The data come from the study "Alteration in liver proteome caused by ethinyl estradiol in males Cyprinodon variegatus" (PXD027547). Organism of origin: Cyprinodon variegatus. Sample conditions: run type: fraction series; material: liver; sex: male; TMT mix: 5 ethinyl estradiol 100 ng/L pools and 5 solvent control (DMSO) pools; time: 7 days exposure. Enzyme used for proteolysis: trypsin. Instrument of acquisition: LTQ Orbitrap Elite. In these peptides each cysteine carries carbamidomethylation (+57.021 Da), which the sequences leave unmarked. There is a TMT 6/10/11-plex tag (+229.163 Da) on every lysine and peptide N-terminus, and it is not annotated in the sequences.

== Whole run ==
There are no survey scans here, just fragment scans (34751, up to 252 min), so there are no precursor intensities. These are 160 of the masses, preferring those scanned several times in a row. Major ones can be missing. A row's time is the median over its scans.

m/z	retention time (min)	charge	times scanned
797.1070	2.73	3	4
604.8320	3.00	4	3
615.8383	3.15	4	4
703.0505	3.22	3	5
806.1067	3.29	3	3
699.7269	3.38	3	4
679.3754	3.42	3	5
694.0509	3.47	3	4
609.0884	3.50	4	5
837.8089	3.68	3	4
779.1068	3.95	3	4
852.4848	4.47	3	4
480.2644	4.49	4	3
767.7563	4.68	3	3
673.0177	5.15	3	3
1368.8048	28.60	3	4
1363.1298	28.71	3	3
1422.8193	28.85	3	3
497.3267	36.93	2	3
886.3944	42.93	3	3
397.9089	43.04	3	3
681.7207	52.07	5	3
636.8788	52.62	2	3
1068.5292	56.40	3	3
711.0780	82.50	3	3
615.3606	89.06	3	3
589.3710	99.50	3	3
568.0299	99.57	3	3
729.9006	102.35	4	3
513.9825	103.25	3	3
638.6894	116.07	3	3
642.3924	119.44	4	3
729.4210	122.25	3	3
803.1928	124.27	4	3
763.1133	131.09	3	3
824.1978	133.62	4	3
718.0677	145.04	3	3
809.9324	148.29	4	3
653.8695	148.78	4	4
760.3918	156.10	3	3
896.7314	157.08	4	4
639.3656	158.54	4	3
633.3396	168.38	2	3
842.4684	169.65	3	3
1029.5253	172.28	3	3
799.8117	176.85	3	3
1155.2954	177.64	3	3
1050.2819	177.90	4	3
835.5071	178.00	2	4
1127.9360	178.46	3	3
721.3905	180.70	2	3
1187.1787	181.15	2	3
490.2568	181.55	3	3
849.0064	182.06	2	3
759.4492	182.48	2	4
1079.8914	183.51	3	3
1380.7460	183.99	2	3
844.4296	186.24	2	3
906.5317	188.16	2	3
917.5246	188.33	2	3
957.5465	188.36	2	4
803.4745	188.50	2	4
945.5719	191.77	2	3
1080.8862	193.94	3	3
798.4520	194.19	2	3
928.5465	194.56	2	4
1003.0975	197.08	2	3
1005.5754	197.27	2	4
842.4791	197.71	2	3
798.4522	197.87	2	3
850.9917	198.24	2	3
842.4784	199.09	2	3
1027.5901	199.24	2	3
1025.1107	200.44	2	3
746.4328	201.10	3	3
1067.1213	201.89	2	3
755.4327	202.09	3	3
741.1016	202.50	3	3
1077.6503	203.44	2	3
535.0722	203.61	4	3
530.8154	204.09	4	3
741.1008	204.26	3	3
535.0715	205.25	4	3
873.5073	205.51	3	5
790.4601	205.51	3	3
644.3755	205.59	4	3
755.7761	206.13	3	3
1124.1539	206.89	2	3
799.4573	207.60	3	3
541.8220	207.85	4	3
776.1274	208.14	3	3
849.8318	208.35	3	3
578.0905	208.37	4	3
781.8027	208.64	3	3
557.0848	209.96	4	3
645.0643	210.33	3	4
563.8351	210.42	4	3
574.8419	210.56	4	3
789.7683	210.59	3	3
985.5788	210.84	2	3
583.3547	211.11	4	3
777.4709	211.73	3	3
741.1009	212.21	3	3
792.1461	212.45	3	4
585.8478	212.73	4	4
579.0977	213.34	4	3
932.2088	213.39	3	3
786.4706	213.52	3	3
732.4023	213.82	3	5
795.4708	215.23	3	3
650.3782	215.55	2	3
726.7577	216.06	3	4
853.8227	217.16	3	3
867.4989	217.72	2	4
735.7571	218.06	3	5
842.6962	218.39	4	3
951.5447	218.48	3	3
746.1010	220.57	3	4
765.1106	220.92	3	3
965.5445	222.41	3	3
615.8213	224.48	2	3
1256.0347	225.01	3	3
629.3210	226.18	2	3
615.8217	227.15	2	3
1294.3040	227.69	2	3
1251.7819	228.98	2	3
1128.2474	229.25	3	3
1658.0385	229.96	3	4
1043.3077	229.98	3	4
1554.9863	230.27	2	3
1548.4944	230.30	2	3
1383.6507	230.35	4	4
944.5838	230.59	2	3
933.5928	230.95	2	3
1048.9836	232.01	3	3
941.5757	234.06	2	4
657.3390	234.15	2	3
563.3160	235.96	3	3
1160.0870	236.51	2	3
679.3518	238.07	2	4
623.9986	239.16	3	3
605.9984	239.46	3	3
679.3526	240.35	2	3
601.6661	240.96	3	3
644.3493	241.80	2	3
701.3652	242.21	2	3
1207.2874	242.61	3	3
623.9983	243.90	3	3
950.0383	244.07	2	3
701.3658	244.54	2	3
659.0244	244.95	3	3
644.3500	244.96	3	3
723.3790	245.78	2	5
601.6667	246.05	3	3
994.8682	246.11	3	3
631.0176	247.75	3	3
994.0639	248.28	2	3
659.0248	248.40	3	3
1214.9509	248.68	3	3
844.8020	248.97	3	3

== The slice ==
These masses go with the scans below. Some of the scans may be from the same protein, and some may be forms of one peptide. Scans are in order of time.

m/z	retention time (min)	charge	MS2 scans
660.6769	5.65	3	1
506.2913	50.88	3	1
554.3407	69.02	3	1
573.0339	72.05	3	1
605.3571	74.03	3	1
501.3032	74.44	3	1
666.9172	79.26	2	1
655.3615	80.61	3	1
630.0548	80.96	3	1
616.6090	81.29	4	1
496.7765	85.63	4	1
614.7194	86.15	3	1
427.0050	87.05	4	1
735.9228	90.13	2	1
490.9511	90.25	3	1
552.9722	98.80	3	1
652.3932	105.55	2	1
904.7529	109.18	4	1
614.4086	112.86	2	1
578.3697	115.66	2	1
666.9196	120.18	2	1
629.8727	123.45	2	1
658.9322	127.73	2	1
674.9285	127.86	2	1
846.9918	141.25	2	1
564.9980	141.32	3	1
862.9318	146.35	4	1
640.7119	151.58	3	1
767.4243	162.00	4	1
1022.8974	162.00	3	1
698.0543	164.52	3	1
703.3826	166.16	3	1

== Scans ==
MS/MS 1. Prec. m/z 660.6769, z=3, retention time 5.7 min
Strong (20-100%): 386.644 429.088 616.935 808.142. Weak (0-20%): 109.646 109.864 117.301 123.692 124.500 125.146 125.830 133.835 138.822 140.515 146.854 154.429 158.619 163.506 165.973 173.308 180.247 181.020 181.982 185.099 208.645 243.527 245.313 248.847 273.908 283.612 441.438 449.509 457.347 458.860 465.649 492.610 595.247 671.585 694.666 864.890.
Annotated peaks: no assignments
Interpretation: no peptide assigned

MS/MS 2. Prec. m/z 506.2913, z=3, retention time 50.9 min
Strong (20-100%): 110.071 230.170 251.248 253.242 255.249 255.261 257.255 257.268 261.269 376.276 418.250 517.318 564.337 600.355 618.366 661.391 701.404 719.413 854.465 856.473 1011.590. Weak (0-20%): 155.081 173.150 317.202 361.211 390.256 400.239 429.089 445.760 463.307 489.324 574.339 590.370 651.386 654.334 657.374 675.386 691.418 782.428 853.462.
Annotated peaks:
  376.276 y1
  564.337 y3
  661.391 y4
  317.202 b1
  418.250 b2
  517.318 b3
  618.366 b4
  719.413 b5
  856.473 b6
  400.239 b2-H2O
  600.355 b4-H2O
  701.404 b5-H2O
  390.256 a2
  489.324 a3
  590.370 a4
  691.418 a5
  155.081 internal PG
  110.071 immonium H
  230.170 tag ion
Interpretation: STVTTHPGMK, 0.99
From: protein deglycase (A0A3Q2CVU6)

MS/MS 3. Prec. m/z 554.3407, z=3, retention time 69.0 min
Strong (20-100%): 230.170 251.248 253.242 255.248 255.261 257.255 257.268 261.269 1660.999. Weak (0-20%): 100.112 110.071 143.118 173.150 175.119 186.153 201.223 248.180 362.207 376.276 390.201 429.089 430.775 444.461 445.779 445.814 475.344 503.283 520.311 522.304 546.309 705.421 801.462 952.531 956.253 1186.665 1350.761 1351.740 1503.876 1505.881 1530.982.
Annotated peaks:
  376.276 y1
  475.344 y2
  801.462 y5
  390.201 b1
  503.283 b2
  430.775 b3(2+)
  1186.665 b6
  362.207 a1
  1660.999 p
  230.170 tag ion
Interpretation: CIKPNDVK, 0.90
From: Unconventional myosin-Id (A0A3Q2DSM8)

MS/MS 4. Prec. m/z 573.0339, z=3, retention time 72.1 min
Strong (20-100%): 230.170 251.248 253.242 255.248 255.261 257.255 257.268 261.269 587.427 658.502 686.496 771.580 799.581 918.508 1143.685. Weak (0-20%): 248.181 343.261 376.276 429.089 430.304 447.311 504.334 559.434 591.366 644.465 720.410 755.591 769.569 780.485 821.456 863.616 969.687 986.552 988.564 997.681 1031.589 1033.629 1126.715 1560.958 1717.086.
Annotated peaks:
  376.276 y1
  447.311 y2
  504.334 y3
  591.366 y4
  720.410 y5
  821.456 y6
  918.508 y7
  1031.589 y8
  587.427 b1
  686.496 b2
  799.581 b3
  997.681 b5
  1126.715 b6
  559.434 a1
  658.502 a2
  771.580 a3
  969.687 a5
  1717.086 p
  230.170 tag ion
Interpretation: KVIPTESGAK, 0.99
From: BAAT/Acyl-CoA thioester hydrolase C-terminal domain-containing protein (A0A3Q2E0I6)

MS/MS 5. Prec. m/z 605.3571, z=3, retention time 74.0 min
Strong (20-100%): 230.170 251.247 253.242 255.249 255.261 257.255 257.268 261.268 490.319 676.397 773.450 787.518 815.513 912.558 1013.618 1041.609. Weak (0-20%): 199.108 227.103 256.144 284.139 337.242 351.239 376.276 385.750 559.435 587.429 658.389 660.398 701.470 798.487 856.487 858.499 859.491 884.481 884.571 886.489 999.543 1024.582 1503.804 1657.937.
Annotated peaks:
  376.276 y1
  490.319 y2
  676.397 y3
  773.450 y4
  999.543 y6
  587.429 b1
  701.470 b2
  351.239 b2(2+)
  815.513 b3
  912.558 b4
  1041.609 b5
  658.389 y3-H2O
  884.481 y5-H2O
  798.487 b3-NH3
  1024.582 b5-NH3
  559.435 a1
  787.518 a3
  884.571 a4
  1013.618 a5
  199.108 internal PE-CO
  227.103 internal PE
  256.144 internal PW-CO
  284.139 internal PW
  230.170 tag ion
Interpretation: KNNPEPWNK, 0.99
From: Cytochrome c oxidase subunit NDUFA4 (A0A3Q2DK13)

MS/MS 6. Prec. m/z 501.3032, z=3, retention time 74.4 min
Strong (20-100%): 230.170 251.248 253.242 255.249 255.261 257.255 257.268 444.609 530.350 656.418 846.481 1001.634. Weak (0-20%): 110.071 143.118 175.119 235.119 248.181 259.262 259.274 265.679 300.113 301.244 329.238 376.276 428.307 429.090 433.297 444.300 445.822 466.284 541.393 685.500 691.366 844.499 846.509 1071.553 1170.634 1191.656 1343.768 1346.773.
Annotated peaks:
  376.276 y1
  433.297 y2
  530.350 y3
  265.679 y3(2+)
  846.481 y5
  329.238 b1
  428.307 b2
  541.393 b3
  656.418 b4
  301.244 a1
  230.170 tag ion
Interpretation: VVLDCRPGK, 0.99
From: Prostaglandin reductase 2 (A0A3Q2CSW4)

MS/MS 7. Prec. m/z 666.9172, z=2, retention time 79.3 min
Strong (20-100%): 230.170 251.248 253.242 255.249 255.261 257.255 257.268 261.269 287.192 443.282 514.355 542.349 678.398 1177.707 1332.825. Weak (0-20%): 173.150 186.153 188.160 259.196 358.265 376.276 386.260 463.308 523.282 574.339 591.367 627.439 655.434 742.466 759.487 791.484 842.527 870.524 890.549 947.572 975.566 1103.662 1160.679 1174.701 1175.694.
Annotated peaks:
  376.276 y1
  463.308 y2
  591.367 y3
  678.398 y4
  791.484 y5
  890.549 y6
  947.572 y7
  287.192 b1
  386.260 b2
  443.282 b3
  542.349 b4
  655.434 b5
  742.466 b6
  870.524 b7
  574.339 y3-NH3
  259.196 a1
  358.265 a2
  514.355 a4
  627.439 a5
  842.527 a7
  1332.825 p
  230.170 tag ion
Interpretation: GVGVISQSK, 0.99
From: BAAT/Acyl-CoA thioester hydrolase C-terminal domain-containing protein (A0A3Q2E0I6)

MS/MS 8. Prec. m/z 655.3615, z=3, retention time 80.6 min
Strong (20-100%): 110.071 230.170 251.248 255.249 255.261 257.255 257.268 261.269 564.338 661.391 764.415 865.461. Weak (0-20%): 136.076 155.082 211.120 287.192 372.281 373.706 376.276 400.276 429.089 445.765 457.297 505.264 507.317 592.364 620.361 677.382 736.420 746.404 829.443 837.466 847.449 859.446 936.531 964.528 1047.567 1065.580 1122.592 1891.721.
Against scan 2, the neutral mass is about 447.21 Da heavier. The peaks in common include that scan's y1, y3 and y4. Shifted by that mass: scan 2's b1 to 764.415 (b6 here), b2 to 865.461 (b7 here), b3 to 964.528 (b8 here), b4 to 1065.580 (b9 here).
Annotated peaks:
  376.276 y1
  507.317 y2
  564.338 y3
  661.391 y4
  287.192 b1
  400.276 b2
  457.297 b3
  620.361 b4
  677.382 b5
  764.415 b6
  865.461 b7
  964.528 b8
  1065.580 b9
  746.404 b6-H2O
  847.449 b7-H2O
  1047.567 b9-H2O
  372.281 a2
  592.364 a4
  736.420 a6
  837.466 a7
  936.531 a8
  155.082 internal PG
  110.071 immonium H
  136.076 immonium Y
  230.170 tag ion
Interpretation: GIGYGSTVTTHPGMK, 0.99
From: protein deglycase (A0A3Q2CVU6)

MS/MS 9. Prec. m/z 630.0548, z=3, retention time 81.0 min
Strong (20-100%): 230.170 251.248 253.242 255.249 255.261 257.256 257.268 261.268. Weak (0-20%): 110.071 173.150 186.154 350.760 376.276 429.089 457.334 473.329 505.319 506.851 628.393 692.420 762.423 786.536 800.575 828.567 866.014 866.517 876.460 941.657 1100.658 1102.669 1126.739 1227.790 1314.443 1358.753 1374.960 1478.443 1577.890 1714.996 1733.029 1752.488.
Annotated peaks:
  376.276 y1
  505.319 y2
  762.423 y4
  876.460 y5
  350.760 b2(2+)
  828.567 b3
  941.657 b4
  506.851 b5(2+)
  1126.739 b6
  628.393 b7(2+)
  692.420 b8(2+)
  800.575 a3
  230.170 tag ion
Interpretation: LKQLANEQEK, 0.99
From: Electron transfer flavoprotein-ubiquinone oxidoreductase (A0A3Q2DRP8)

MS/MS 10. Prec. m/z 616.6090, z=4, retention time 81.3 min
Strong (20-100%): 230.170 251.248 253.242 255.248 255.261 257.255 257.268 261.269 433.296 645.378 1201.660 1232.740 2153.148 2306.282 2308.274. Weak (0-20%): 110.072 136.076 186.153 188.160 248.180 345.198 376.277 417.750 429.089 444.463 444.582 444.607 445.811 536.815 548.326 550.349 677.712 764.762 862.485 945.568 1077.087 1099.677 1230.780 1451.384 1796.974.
Annotated peaks:
  376.277 y1
  433.296 y2
  548.326 y3
  645.378 y4
  1099.677 y6
  550.349 y6(2+)
  345.198 b1
  862.485 b3
  536.815 b5(2+)
  1201.660 b6
  677.712 b11(3+)
  136.076 immonium Y
  230.170 tag ion
Interpretation: DCKPIEYPKPDGK, 0.99
From: Electron transfer flavoprotein-ubiquinone oxidoreductase (A0A3Q2DRP8)

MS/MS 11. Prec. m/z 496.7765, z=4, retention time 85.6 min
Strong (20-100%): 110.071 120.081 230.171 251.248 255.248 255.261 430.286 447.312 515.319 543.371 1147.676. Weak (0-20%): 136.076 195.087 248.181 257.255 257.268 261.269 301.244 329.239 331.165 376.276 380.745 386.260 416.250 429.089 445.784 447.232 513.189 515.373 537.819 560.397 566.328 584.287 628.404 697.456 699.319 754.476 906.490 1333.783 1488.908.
Annotated peaks:
  376.276 y1
  447.312 y2
  560.397 y3
  697.456 y4
  754.476 y5
  329.239 b1
  430.286 b2
  543.371 b3
  301.244 a1
  515.373 a3
  195.087 internal HG
  110.071 immonium H
  120.081 immonium F
  230.171 tag ion
Interpretation: VTLFGEGCHGHLAK, 0.99
From: Electron transfer flavoprotein-ubiquinone oxidoreductase (A0A3Q2DRP8)
Looks chimeric with: WVIYDHNTGR, charge 3, m/z 497.26; its peaks: y4 447.232, b2 515.319, y5 584.287, b3 628.404, y6 699.319, b5 906.490

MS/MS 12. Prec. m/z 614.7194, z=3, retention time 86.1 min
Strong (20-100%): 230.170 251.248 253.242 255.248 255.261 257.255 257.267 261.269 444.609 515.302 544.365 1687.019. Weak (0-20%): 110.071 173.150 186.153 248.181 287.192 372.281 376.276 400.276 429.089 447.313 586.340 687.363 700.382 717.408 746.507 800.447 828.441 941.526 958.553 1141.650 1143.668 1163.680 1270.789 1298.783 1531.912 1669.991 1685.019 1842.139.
Annotated peaks:
  376.276 y1
  447.313 y2
  544.365 y3
  287.192 b1
  400.276 b2
  515.302 b3
  586.340 b4
  700.382 b5
  828.441 b6
  941.526 b7
  1298.783 b8
  372.281 a2
  800.447 a6
  1270.789 a8
  1842.139 p
  230.170 tag ion
Interpretation: GIDANQLKPAK, 0.99
From: Electron transfer flavoprotein-ubiquinone oxidoreductase (A0A3Q2DRP8)

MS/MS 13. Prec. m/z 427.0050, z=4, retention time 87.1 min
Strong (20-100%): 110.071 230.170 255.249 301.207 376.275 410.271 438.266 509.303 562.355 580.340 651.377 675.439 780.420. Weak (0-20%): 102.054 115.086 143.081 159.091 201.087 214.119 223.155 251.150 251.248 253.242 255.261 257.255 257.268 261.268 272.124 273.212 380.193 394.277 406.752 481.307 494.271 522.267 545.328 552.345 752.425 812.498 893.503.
Annotated peaks:
  376.275 y1
  562.355 y2
  675.439 y3
  812.498 y4
  406.752 y4(2+)
  301.207 b1
  438.266 b2
  509.303 b3
  580.340 b4
  651.377 b5
  780.420 b6
  893.503 b7
  545.328 y2-NH3
  273.212 a1
  410.271 a2
  481.307 a3
  552.345 a4
  752.425 a6
  115.086 internal AA-CO
  143.081 internal AA
  201.087 internal AE
  214.119 internal AAA
  223.155 internal LH-CO
  251.150 internal LH
  272.124 internal AAE
  380.193 internal ELH
  102.054 immonium E
  110.071 immonium H
  159.091 immonium W
  230.170 tag ion
Interpretation: AHAAAELHLWK, 0.99
From: BAAT/Acyl-CoA thioester hydrolase C-terminal domain-containing protein (A0A3Q2E0I6)

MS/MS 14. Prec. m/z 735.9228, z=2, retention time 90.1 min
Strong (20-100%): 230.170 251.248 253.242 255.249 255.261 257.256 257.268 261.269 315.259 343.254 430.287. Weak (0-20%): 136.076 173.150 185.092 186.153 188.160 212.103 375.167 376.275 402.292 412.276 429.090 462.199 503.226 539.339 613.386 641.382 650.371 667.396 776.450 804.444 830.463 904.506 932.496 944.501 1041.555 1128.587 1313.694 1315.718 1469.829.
Annotated peaks:
  376.275 y1
  539.339 y2
  667.396 y3
  830.463 y4
  944.501 y5
  1041.555 y6
  1128.587 y7
  343.254 b1
  430.287 b2
  641.382 b4
  804.444 b5
  932.496 b6
  650.371 y3-NH3
  412.276 b2-H2O
  315.259 a1
  402.292 a2
  613.386 a4
  776.450 a5
  904.506 a6
  375.167 internal PNY
  462.199 internal SPNY
  503.226 internal PNYQ
  136.076 immonium Y
  230.170 tag ion
Interpretation: LSPNYQYK, 0.99
From: Cytochrome c oxidase subunit NDUFA4 (A0A3Q2DK13)

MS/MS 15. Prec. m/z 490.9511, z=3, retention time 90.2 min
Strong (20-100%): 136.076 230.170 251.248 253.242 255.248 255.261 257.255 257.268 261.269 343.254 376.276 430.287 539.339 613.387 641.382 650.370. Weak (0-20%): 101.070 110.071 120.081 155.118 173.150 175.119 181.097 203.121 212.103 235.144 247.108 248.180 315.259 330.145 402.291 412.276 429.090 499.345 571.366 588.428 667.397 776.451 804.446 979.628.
Same neutral mass as scan 14, at another charge and at about the same time. The peaks in common include scan 14's b1, b2, b4, b5, y1, y2 and y3.
Annotated peaks:
  376.276 y1
  539.339 y2
  667.397 y3
  343.254 b1
  430.287 b2
  641.382 b4
  804.446 b5
  650.370 y3-NH3
  412.276 b2-H2O
  315.259 a1
  402.291 a2
  499.345 a3
  613.387 a4
  776.451 a5
  212.103 internal PN
  101.070 immonium Q
  136.076 immonium Y
  230.170 tag ion
Interpretation: LSPNYQYK, 0.99
From: Cytochrome c oxidase subunit NDUFA4 (A0A3Q2DK13)

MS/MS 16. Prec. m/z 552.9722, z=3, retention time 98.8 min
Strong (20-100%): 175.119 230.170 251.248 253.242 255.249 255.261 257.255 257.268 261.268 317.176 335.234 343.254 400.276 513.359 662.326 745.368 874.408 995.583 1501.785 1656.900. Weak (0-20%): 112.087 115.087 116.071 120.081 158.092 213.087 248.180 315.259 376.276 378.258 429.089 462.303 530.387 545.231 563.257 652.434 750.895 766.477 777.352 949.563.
Annotated peaks:
  175.119 y1
  563.257 y4
  662.326 y5
  777.352 y6
  874.408 y7
  343.254 b1
  400.276 b2
  513.359 b3
  335.234 b4(2+)
  995.583 b7
  158.092 y1-NH3
  652.434 b4-NH3
  766.477 b5-NH3
  315.259 a1
  1656.900 p
  112.087 immonium R-NH3
  230.170 tag ion
Interpretation: LGLRNPDVSWDR, 0.99
From: Cytochrome c oxidase subunit NDUFA4 (A0A3Q2DK13)

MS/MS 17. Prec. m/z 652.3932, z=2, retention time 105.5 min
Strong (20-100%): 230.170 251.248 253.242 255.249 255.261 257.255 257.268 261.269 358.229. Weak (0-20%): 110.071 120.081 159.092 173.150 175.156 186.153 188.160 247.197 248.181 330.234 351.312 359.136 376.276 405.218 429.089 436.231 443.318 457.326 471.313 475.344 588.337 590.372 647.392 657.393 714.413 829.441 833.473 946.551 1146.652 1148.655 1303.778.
Annotated peaks:
  376.276 y1
  475.344 y2
  590.372 y3
  647.392 y4
  833.473 y5
  946.551 y6
  358.229 b1
  471.313 b2
  657.393 b3
  714.413 b4
  829.441 b5
  330.234 a1
  443.318 a2
  1303.778 p
  359.136 internal WGD
  159.092 immonium W
  230.170 tag ion
Interpretation: QIWGDVK, 0.99
From: Cytochrome P450 2J6-like (A0A3Q2FF88)

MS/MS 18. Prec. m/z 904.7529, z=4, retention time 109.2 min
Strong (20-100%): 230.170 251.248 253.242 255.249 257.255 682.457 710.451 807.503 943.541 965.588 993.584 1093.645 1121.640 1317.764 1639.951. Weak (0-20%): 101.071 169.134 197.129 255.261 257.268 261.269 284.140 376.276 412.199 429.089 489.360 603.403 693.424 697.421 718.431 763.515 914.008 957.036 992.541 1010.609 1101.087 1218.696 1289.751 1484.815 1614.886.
Annotated peaks:
  376.276 y1
  489.360 y2
  603.403 y3
  718.431 y4
  943.541 y6
  1639.951 y10
  957.036 y13(2+)
  992.541 y14(2+)
  710.451 b4
  807.503 b5
  993.584 b6
  1121.640 b7
  1218.696 b8
  1317.764 b9
  693.424 b4-NH3
  1614.886 b12-H2O
  682.457 a4
  965.588 a6
  1093.645 a7
  169.134 internal PV-CO
  197.129 internal PV
  284.140 internal PW
  412.199 internal PWQ
  697.421 internal PNQK
  101.071 immonium Q
  230.170 tag ion
Interpretation: RNPLPWQPVVSEASGEPNQKPQDNIK, 0.99
From: Signal peptidase complex subunit 1 (A0A3Q2E0F5)

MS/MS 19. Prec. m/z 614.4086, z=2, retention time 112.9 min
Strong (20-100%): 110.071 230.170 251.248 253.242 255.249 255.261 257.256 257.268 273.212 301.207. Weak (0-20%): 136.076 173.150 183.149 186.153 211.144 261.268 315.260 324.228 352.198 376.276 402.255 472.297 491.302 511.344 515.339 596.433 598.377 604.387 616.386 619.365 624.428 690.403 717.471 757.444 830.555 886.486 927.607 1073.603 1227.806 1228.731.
Annotated peaks:
  491.302 y2
  604.387 y3
  717.471 y4
  830.555 y5
  927.607 y6
  301.207 b1
  511.344 b3
  624.428 b4
  273.212 a1
  596.433 a4
  1227.806 p
  230.170 tag ion
Interpretation: APLILKD, 0.98
From: protein deglycase (A0A3Q2CVU6)

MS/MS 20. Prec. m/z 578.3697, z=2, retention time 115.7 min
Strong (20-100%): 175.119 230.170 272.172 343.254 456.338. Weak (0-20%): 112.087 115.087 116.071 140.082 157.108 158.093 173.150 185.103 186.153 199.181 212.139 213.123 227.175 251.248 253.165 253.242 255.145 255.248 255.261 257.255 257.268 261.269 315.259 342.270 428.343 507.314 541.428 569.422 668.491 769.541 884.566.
Annotated peaks:
  175.119 y1
  272.172 y2
  343.254 b1
  456.338 b2
  569.422 b3
  668.491 b4
  769.541 b5
  884.566 b6
  157.108 y1-H2O
  158.093 y1-NH3
  255.145 y2-NH3
  315.259 a1
  428.343 a2
  541.428 a3
  199.181 internal LI-CO
  227.175 internal LI
  112.087 immonium R-NH3
  230.170 tag ion
Interpretation: LLIVTDPR, 0.99
From: Small ribosomal subunit protein uS2 (RPSA, A0A3Q2CKS0)

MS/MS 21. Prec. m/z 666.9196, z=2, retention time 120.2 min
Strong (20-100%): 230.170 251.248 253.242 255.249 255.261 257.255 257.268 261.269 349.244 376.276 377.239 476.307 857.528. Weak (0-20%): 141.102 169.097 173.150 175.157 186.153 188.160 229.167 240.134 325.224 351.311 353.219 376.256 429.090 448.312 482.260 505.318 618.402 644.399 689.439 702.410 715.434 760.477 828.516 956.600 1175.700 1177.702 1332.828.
Annotated peaks:
  376.276 y1
  505.318 y2
  618.402 y3
  689.439 y4
  760.477 y5
  857.528 y6
  956.600 y7
  377.239 b1
  476.307 b2
  644.399 b4
  715.434 b5
  828.516 b6
  349.244 a1
  448.312 a2
  1332.828 p
  240.134 internal PAA
  353.219 internal PAAL
  482.260 internal PAALE
  230.170 tag ion
Interpretation: FVPAALEK, 0.99
From: NAD(P)H-hydrate epimerase (APOA1BP, A0A3Q2D7P3)

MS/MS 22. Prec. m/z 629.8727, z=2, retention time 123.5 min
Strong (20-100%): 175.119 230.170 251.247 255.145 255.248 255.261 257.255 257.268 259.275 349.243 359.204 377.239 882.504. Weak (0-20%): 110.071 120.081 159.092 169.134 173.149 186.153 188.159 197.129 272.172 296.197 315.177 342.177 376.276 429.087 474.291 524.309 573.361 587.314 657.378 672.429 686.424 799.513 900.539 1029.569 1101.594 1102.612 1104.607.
Annotated peaks:
  175.119 y1
  272.172 y2
  359.204 y3
  587.314 y5
  882.504 y8
  377.239 b1
  474.291 b2
  573.361 b3
  672.429 b4
  900.539 b6
  255.145 y2-NH3
  342.177 y3-NH3
  349.243 a1
  296.197 internal PVV
  524.309 internal PVVLD
  120.081 immonium F
  230.170 tag ion
Interpretation: FPVVLDSPR, 0.99
From: Peptidyl arginine deiminase, type II (A0A3Q2GPP6)

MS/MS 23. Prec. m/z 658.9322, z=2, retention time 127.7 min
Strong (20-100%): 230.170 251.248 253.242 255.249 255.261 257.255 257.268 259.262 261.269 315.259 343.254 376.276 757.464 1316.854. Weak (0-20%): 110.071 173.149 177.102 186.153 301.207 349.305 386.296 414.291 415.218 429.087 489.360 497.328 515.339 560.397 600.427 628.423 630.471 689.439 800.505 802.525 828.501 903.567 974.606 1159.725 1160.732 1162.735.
Annotated peaks:
  376.276 y1
  489.360 y2
  560.397 y3
  689.439 y4
  802.525 y5
  903.567 y6
  974.606 y7
  343.254 b1
  414.291 b2
  515.339 b3
  628.423 b4
  757.464 b5
  828.501 b6
  497.328 b3-H2O
  315.259 a1
  386.296 a2
  600.427 a4
  800.505 a6
  1316.854 p
  415.218 internal ATLE
  230.170 tag ion
Interpretation: IATLEALK, 0.99
From: Unconventional myosin-Id (A0A3Q2DSM8)

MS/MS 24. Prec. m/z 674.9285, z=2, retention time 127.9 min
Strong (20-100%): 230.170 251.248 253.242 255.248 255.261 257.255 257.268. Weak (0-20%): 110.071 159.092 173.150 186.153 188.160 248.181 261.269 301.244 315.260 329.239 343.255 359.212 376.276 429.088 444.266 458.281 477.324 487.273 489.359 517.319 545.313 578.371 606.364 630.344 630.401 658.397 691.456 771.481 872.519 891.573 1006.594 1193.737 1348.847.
Annotated peaks:
  376.276 y1
  477.324 y2
  578.371 y3
  691.456 y4
  891.573 y6
  1006.594 y7
  343.255 b1
  458.281 b2
  545.313 b3
  658.397 b4
  771.481 b5
  315.260 a1
  517.319 a3
  630.401 a4
  1348.847 p
  230.170 tag ion
Interpretation: LDSILTTK, 0.99
From: C-type lectin domain family 4 member A-like (A0A3Q2GC08)

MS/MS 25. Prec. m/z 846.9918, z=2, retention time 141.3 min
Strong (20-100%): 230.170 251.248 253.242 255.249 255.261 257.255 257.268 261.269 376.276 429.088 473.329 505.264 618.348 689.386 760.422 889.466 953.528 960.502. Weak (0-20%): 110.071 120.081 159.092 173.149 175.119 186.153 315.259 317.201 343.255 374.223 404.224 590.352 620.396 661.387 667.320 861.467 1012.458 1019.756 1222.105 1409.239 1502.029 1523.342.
Annotated peaks:
  376.276 y1
  473.329 y2
  620.396 y3
  317.201 b1
  374.223 b2
  505.264 b3
  618.348 b4
  689.386 b5
  760.422 b6
  889.466 b7
  960.502 b8
  590.352 a4
  661.387 a5
  861.467 a7
  120.081 immonium F
  230.170 tag ion
Interpretation: SGMLAAEAIFPK, 0.99
From: Electron transfer flavoprotein-ubiquinone oxidoreductase (A0A3Q2DRP8)

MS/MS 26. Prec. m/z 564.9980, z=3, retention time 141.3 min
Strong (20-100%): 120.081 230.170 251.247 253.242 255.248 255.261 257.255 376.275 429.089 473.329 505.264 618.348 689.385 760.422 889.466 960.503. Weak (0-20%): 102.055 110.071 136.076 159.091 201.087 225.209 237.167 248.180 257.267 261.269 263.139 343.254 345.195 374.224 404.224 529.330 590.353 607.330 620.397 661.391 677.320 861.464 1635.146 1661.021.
The same neutral mass as scan 25, at another charge and at about the same time. Recurring here: that scan's b4, b5, b6, b7, b8, y1, y2 and y3.
Annotated peaks:
  376.275 y1
  473.329 y2
  237.167 y2(2+)
  620.397 y3
  374.224 b2
  505.264 b3
  618.348 b4
  689.385 b5
  760.422 b6
  889.466 b7
  960.503 b8
  590.353 a4
  661.391 a5
  201.087 internal AE
  102.055 immonium E
  120.081 immonium F
  230.170 tag ion
Interpretation: SGMLAAEAIFPK, 0.99
From: Electron transfer flavoprotein-ubiquinone oxidoreductase (A0A3Q2DRP8)

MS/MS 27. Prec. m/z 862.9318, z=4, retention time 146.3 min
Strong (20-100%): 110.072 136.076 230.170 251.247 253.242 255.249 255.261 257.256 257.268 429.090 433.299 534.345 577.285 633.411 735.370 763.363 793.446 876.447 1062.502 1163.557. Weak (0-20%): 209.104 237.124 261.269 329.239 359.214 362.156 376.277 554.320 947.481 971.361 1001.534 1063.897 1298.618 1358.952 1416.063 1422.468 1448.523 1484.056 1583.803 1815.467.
Annotated peaks: no assignments
Interpretation: unknown

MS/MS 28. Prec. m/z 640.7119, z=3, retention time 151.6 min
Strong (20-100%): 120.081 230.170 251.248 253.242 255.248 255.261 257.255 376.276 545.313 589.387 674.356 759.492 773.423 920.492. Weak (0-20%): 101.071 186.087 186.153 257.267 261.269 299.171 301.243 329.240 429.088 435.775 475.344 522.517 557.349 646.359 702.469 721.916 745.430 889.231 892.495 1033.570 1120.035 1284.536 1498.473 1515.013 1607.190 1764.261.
Annotated peaks:
  376.276 y1
  475.344 y2
  589.387 y3
  702.469 y4
  759.492 y5
  329.240 b1
  545.313 b3
  674.356 b4
  773.423 b5
  920.492 b6
  1033.570 b7
  301.243 a1
  646.359 a4
  745.430 a5
  892.495 a6
  186.087 internal QG
  299.171 internal LQG
  101.071 immonium Q
  120.081 immonium F
  230.170 tag ion
Interpretation: VTDEVFLQGLNVK, 0.99
From: Unconventional myosin-Id (A0A3Q2DSM8)

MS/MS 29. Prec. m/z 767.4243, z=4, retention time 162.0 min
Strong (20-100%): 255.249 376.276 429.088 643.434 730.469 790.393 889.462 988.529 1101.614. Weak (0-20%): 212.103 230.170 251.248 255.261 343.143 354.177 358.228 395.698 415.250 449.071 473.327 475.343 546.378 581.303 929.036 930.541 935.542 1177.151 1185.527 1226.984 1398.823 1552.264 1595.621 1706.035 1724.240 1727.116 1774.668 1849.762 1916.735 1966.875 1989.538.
Annotated peaks:
  376.276 y1
  475.343 y2
  546.378 y3
  643.434 y4
  730.469 y5
  930.541 y7
  358.228 b1
  415.250 b2
  790.393 b5
  889.462 b6
  988.529 b7
  1101.614 b8
  212.103 internal PGG
  343.143 internal PGGM
  354.177 internal PGAQ
  581.303 internal PGAQNL
  230.170 tag ion
Interpretation: QGPYDVVLLPGGMPGAQNLAESPAVK, 0.90
From: protein deglycase (A0A3Q2CVU6)

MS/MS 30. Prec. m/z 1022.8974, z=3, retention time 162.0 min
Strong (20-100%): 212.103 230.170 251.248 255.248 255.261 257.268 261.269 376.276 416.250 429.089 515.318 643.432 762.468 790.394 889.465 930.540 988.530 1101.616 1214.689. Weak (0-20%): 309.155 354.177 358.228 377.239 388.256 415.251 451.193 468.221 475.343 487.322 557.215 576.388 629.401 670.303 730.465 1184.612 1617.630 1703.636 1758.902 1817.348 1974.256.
The same neutral mass as scan 29, in a different charge state and at about the same time. Recurring here: that scan's b6, b7, b8, y1, y2, y4, y5 and y7.
Annotated peaks:
  376.276 y1
  475.343 y2
  643.432 y4
  730.465 y5
  930.540 y7
  358.228 b1
  415.251 b2
  790.394 b5
  889.465 b6
  988.530 b7
  1101.616 b8
  1214.689 b9
  212.103 internal PGG
  354.177 internal PGAQ
  468.221 internal PGAQN
  230.170 tag ion
Interpretation: QGPYDVVLLPGGMPGAQNLAESPAVK, 0.90
From: protein deglycase (A0A3Q2CVU6)

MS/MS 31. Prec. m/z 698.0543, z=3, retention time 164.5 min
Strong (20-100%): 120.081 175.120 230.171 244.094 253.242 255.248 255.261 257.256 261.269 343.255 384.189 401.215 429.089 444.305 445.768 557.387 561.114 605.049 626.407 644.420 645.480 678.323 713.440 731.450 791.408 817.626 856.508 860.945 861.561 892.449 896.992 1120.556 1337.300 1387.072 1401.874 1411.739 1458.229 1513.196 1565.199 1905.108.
Annotated peaks:
  175.120 y1
  401.215 y3
  678.323 y5
  791.408 y6
  892.449 y7
  1120.556 y9
  343.255 b1
  444.305 b2
  557.387 b3
  644.420 b4
  731.450 b5
  384.189 y3-NH3
  626.407 b4-H2O
  713.440 b5-H2O
  244.094 internal QD
  230.171 tag ion
Interpretation: ITISSLQDLTIYNPER, 0.99
From: Insulin-like growth factor 2 mRNA binding protein 2a (A0A3Q2DR12)

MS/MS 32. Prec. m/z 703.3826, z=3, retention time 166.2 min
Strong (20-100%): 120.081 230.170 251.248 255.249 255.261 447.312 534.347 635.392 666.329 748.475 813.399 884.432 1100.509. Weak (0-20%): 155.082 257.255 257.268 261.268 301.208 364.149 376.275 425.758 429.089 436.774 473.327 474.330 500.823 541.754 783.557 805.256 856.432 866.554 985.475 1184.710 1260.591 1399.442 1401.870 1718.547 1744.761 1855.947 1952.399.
Annotated peaks: no assignments
Interpretation: not identified

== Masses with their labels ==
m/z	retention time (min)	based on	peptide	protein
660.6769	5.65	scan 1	unlabelled	-
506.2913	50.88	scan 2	STVTTHPGMK	protein deglycase (A0A3Q2CVU6)
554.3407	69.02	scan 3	CIKPNDVK	Unconventional myosin-Id (A0A3Q2DSM8)
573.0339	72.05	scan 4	KVIPTESGAK	BAAT/Acyl-CoA thioester hydrolase C-terminal domain-containing protein (A0A3Q2E0I6)
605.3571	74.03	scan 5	KNNPEPWNK	Cytochrome c oxidase subunit NDUFA4 (A0A3Q2DK13)
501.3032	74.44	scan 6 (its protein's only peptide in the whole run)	VVLDCRPGK	Prostaglandin reductase 2 (A0A3Q2CSW4) (rests on one peptide)
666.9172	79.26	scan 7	GVGVISQSK	BAAT/Acyl-CoA thioester hydrolase C-terminal domain-containing protein (A0A3Q2E0I6)
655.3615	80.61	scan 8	GIGYGSTVTTHPGMK	protein deglycase (A0A3Q2CVU6)
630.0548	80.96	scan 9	LKQLANEQEK	Electron transfer flavoprotein-ubiquinone oxidoreductase (A0A3Q2DRP8)
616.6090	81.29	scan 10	DCKPIEYPKPDGK	Electron transfer flavoprotein-ubiquinone oxidoreductase (A0A3Q2DRP8)
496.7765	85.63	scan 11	VTLFGEGCHGHLAK	Electron transfer flavoprotein-ubiquinone oxidoreductase (A0A3Q2DRP8)
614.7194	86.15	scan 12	GIDANQLKPAK	Electron transfer flavoprotein-ubiquinone oxidoreductase (A0A3Q2DRP8)
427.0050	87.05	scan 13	AHAAAELHLWK	BAAT/Acyl-CoA thioester hydrolase C-terminal domain-containing protein (A0A3Q2E0I6)
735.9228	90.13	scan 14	LSPNYQYK	Cytochrome c oxidase subunit NDUFA4 (A0A3Q2DK13)
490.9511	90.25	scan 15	LSPNYQYK	Cytochrome c oxidase subunit NDUFA4 (A0A3Q2DK13)
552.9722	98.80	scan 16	LGLRNPDVSWDR	Cytochrome c oxidase subunit NDUFA4 (A0A3Q2DK13)
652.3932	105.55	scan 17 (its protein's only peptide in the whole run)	QIWGDVK	Cytochrome P450 2J6-like (A0A3Q2FF88) (rests on one peptide)
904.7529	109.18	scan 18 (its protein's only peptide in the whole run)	RNPLPWQPVVSEASGEPNQKPQDNIK	Signal peptidase complex subunit 1 (A0A3Q2E0F5) (rests on one peptide)
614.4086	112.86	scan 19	APLILKD	protein deglycase (A0A3Q2CVU6)
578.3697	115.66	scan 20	LLIVTDPR	RPSA
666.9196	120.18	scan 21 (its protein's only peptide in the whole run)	FVPAALEK	APOA1BP (rests on one peptide)
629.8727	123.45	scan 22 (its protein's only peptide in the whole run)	FPVVLDSPR	Peptidyl arginine deiminase, type II (A0A3Q2GPP6) (rests on one peptide)
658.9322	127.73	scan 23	IATLEALK	Unconventional myosin-Id (A0A3Q2DSM8)
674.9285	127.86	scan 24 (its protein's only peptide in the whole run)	LDSILTTK	C-type lectin domain family 4 member A-like (A0A3Q2GC08) (rests on one peptide)
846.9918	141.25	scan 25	SGMLAAEAIFPK	Electron transfer flavoprotein-ubiquinone oxidoreductase (A0A3Q2DRP8)
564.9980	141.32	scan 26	SGMLAAEAIFPK	Electron transfer flavoprotein-ubiquinone oxidoreductase (A0A3Q2DRP8)
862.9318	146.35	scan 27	unlabelled	-
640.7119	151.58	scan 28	VTDEVFLQGLNVK	Unconventional myosin-Id (A0A3Q2DSM8)
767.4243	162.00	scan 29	QGPYDVVLLPGGMPGAQNLAESPAVK	protein deglycase (A0A3Q2CVU6)
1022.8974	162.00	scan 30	QGPYDVVLLPGGMPGAQNLAESPAVK	protein deglycase (A0A3Q2CVU6)
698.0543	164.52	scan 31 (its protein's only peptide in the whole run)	ITISSLQDLTIYNPER	Insulin-like growth factor 2 mRNA binding protein 2a (A0A3Q2DR12) (rests on one peptide)
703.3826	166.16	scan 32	unlabelled	-

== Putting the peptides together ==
- Scans 2, 8, 19, 29 and 30: 4 peptides of protein deglycase (A0A3Q2CVU6). These scans cover residues 64-89, 116-130 and 183-189 of its 189 residues.
- Scans 3, 23 and 28: 3 peptides of Unconventional myosin-Id (A0A3Q2DSM8). These scans cover residues 466-478, 589-596 and 804-811 of its 1003 residues.
- Scans 4, 7 and 13: 3 peptides of BAAT/Acyl-CoA thioester hydrolase C-terminal domain-containing protein (A0A3Q2E0I6). These scans cover residues 110-118, 167-176 and 225-235 of its 256 residues.
- Scans 5, 14, 15 and 16: 3 peptides of Cytochrome c oxidase subunit NDUFA4 (A0A3Q2DK13). These scans cover residues 50-78 of its 96 residues.
- Scans 9, 10, 11, 12, 25 and 26: 5 peptides of Electron transfer flavoprotein-ubiquinone oxidoreductase (A0A3Q2DRP8). These scans cover residues 92-101, 246-259, 411-422 and 495-518 of its 622 residues.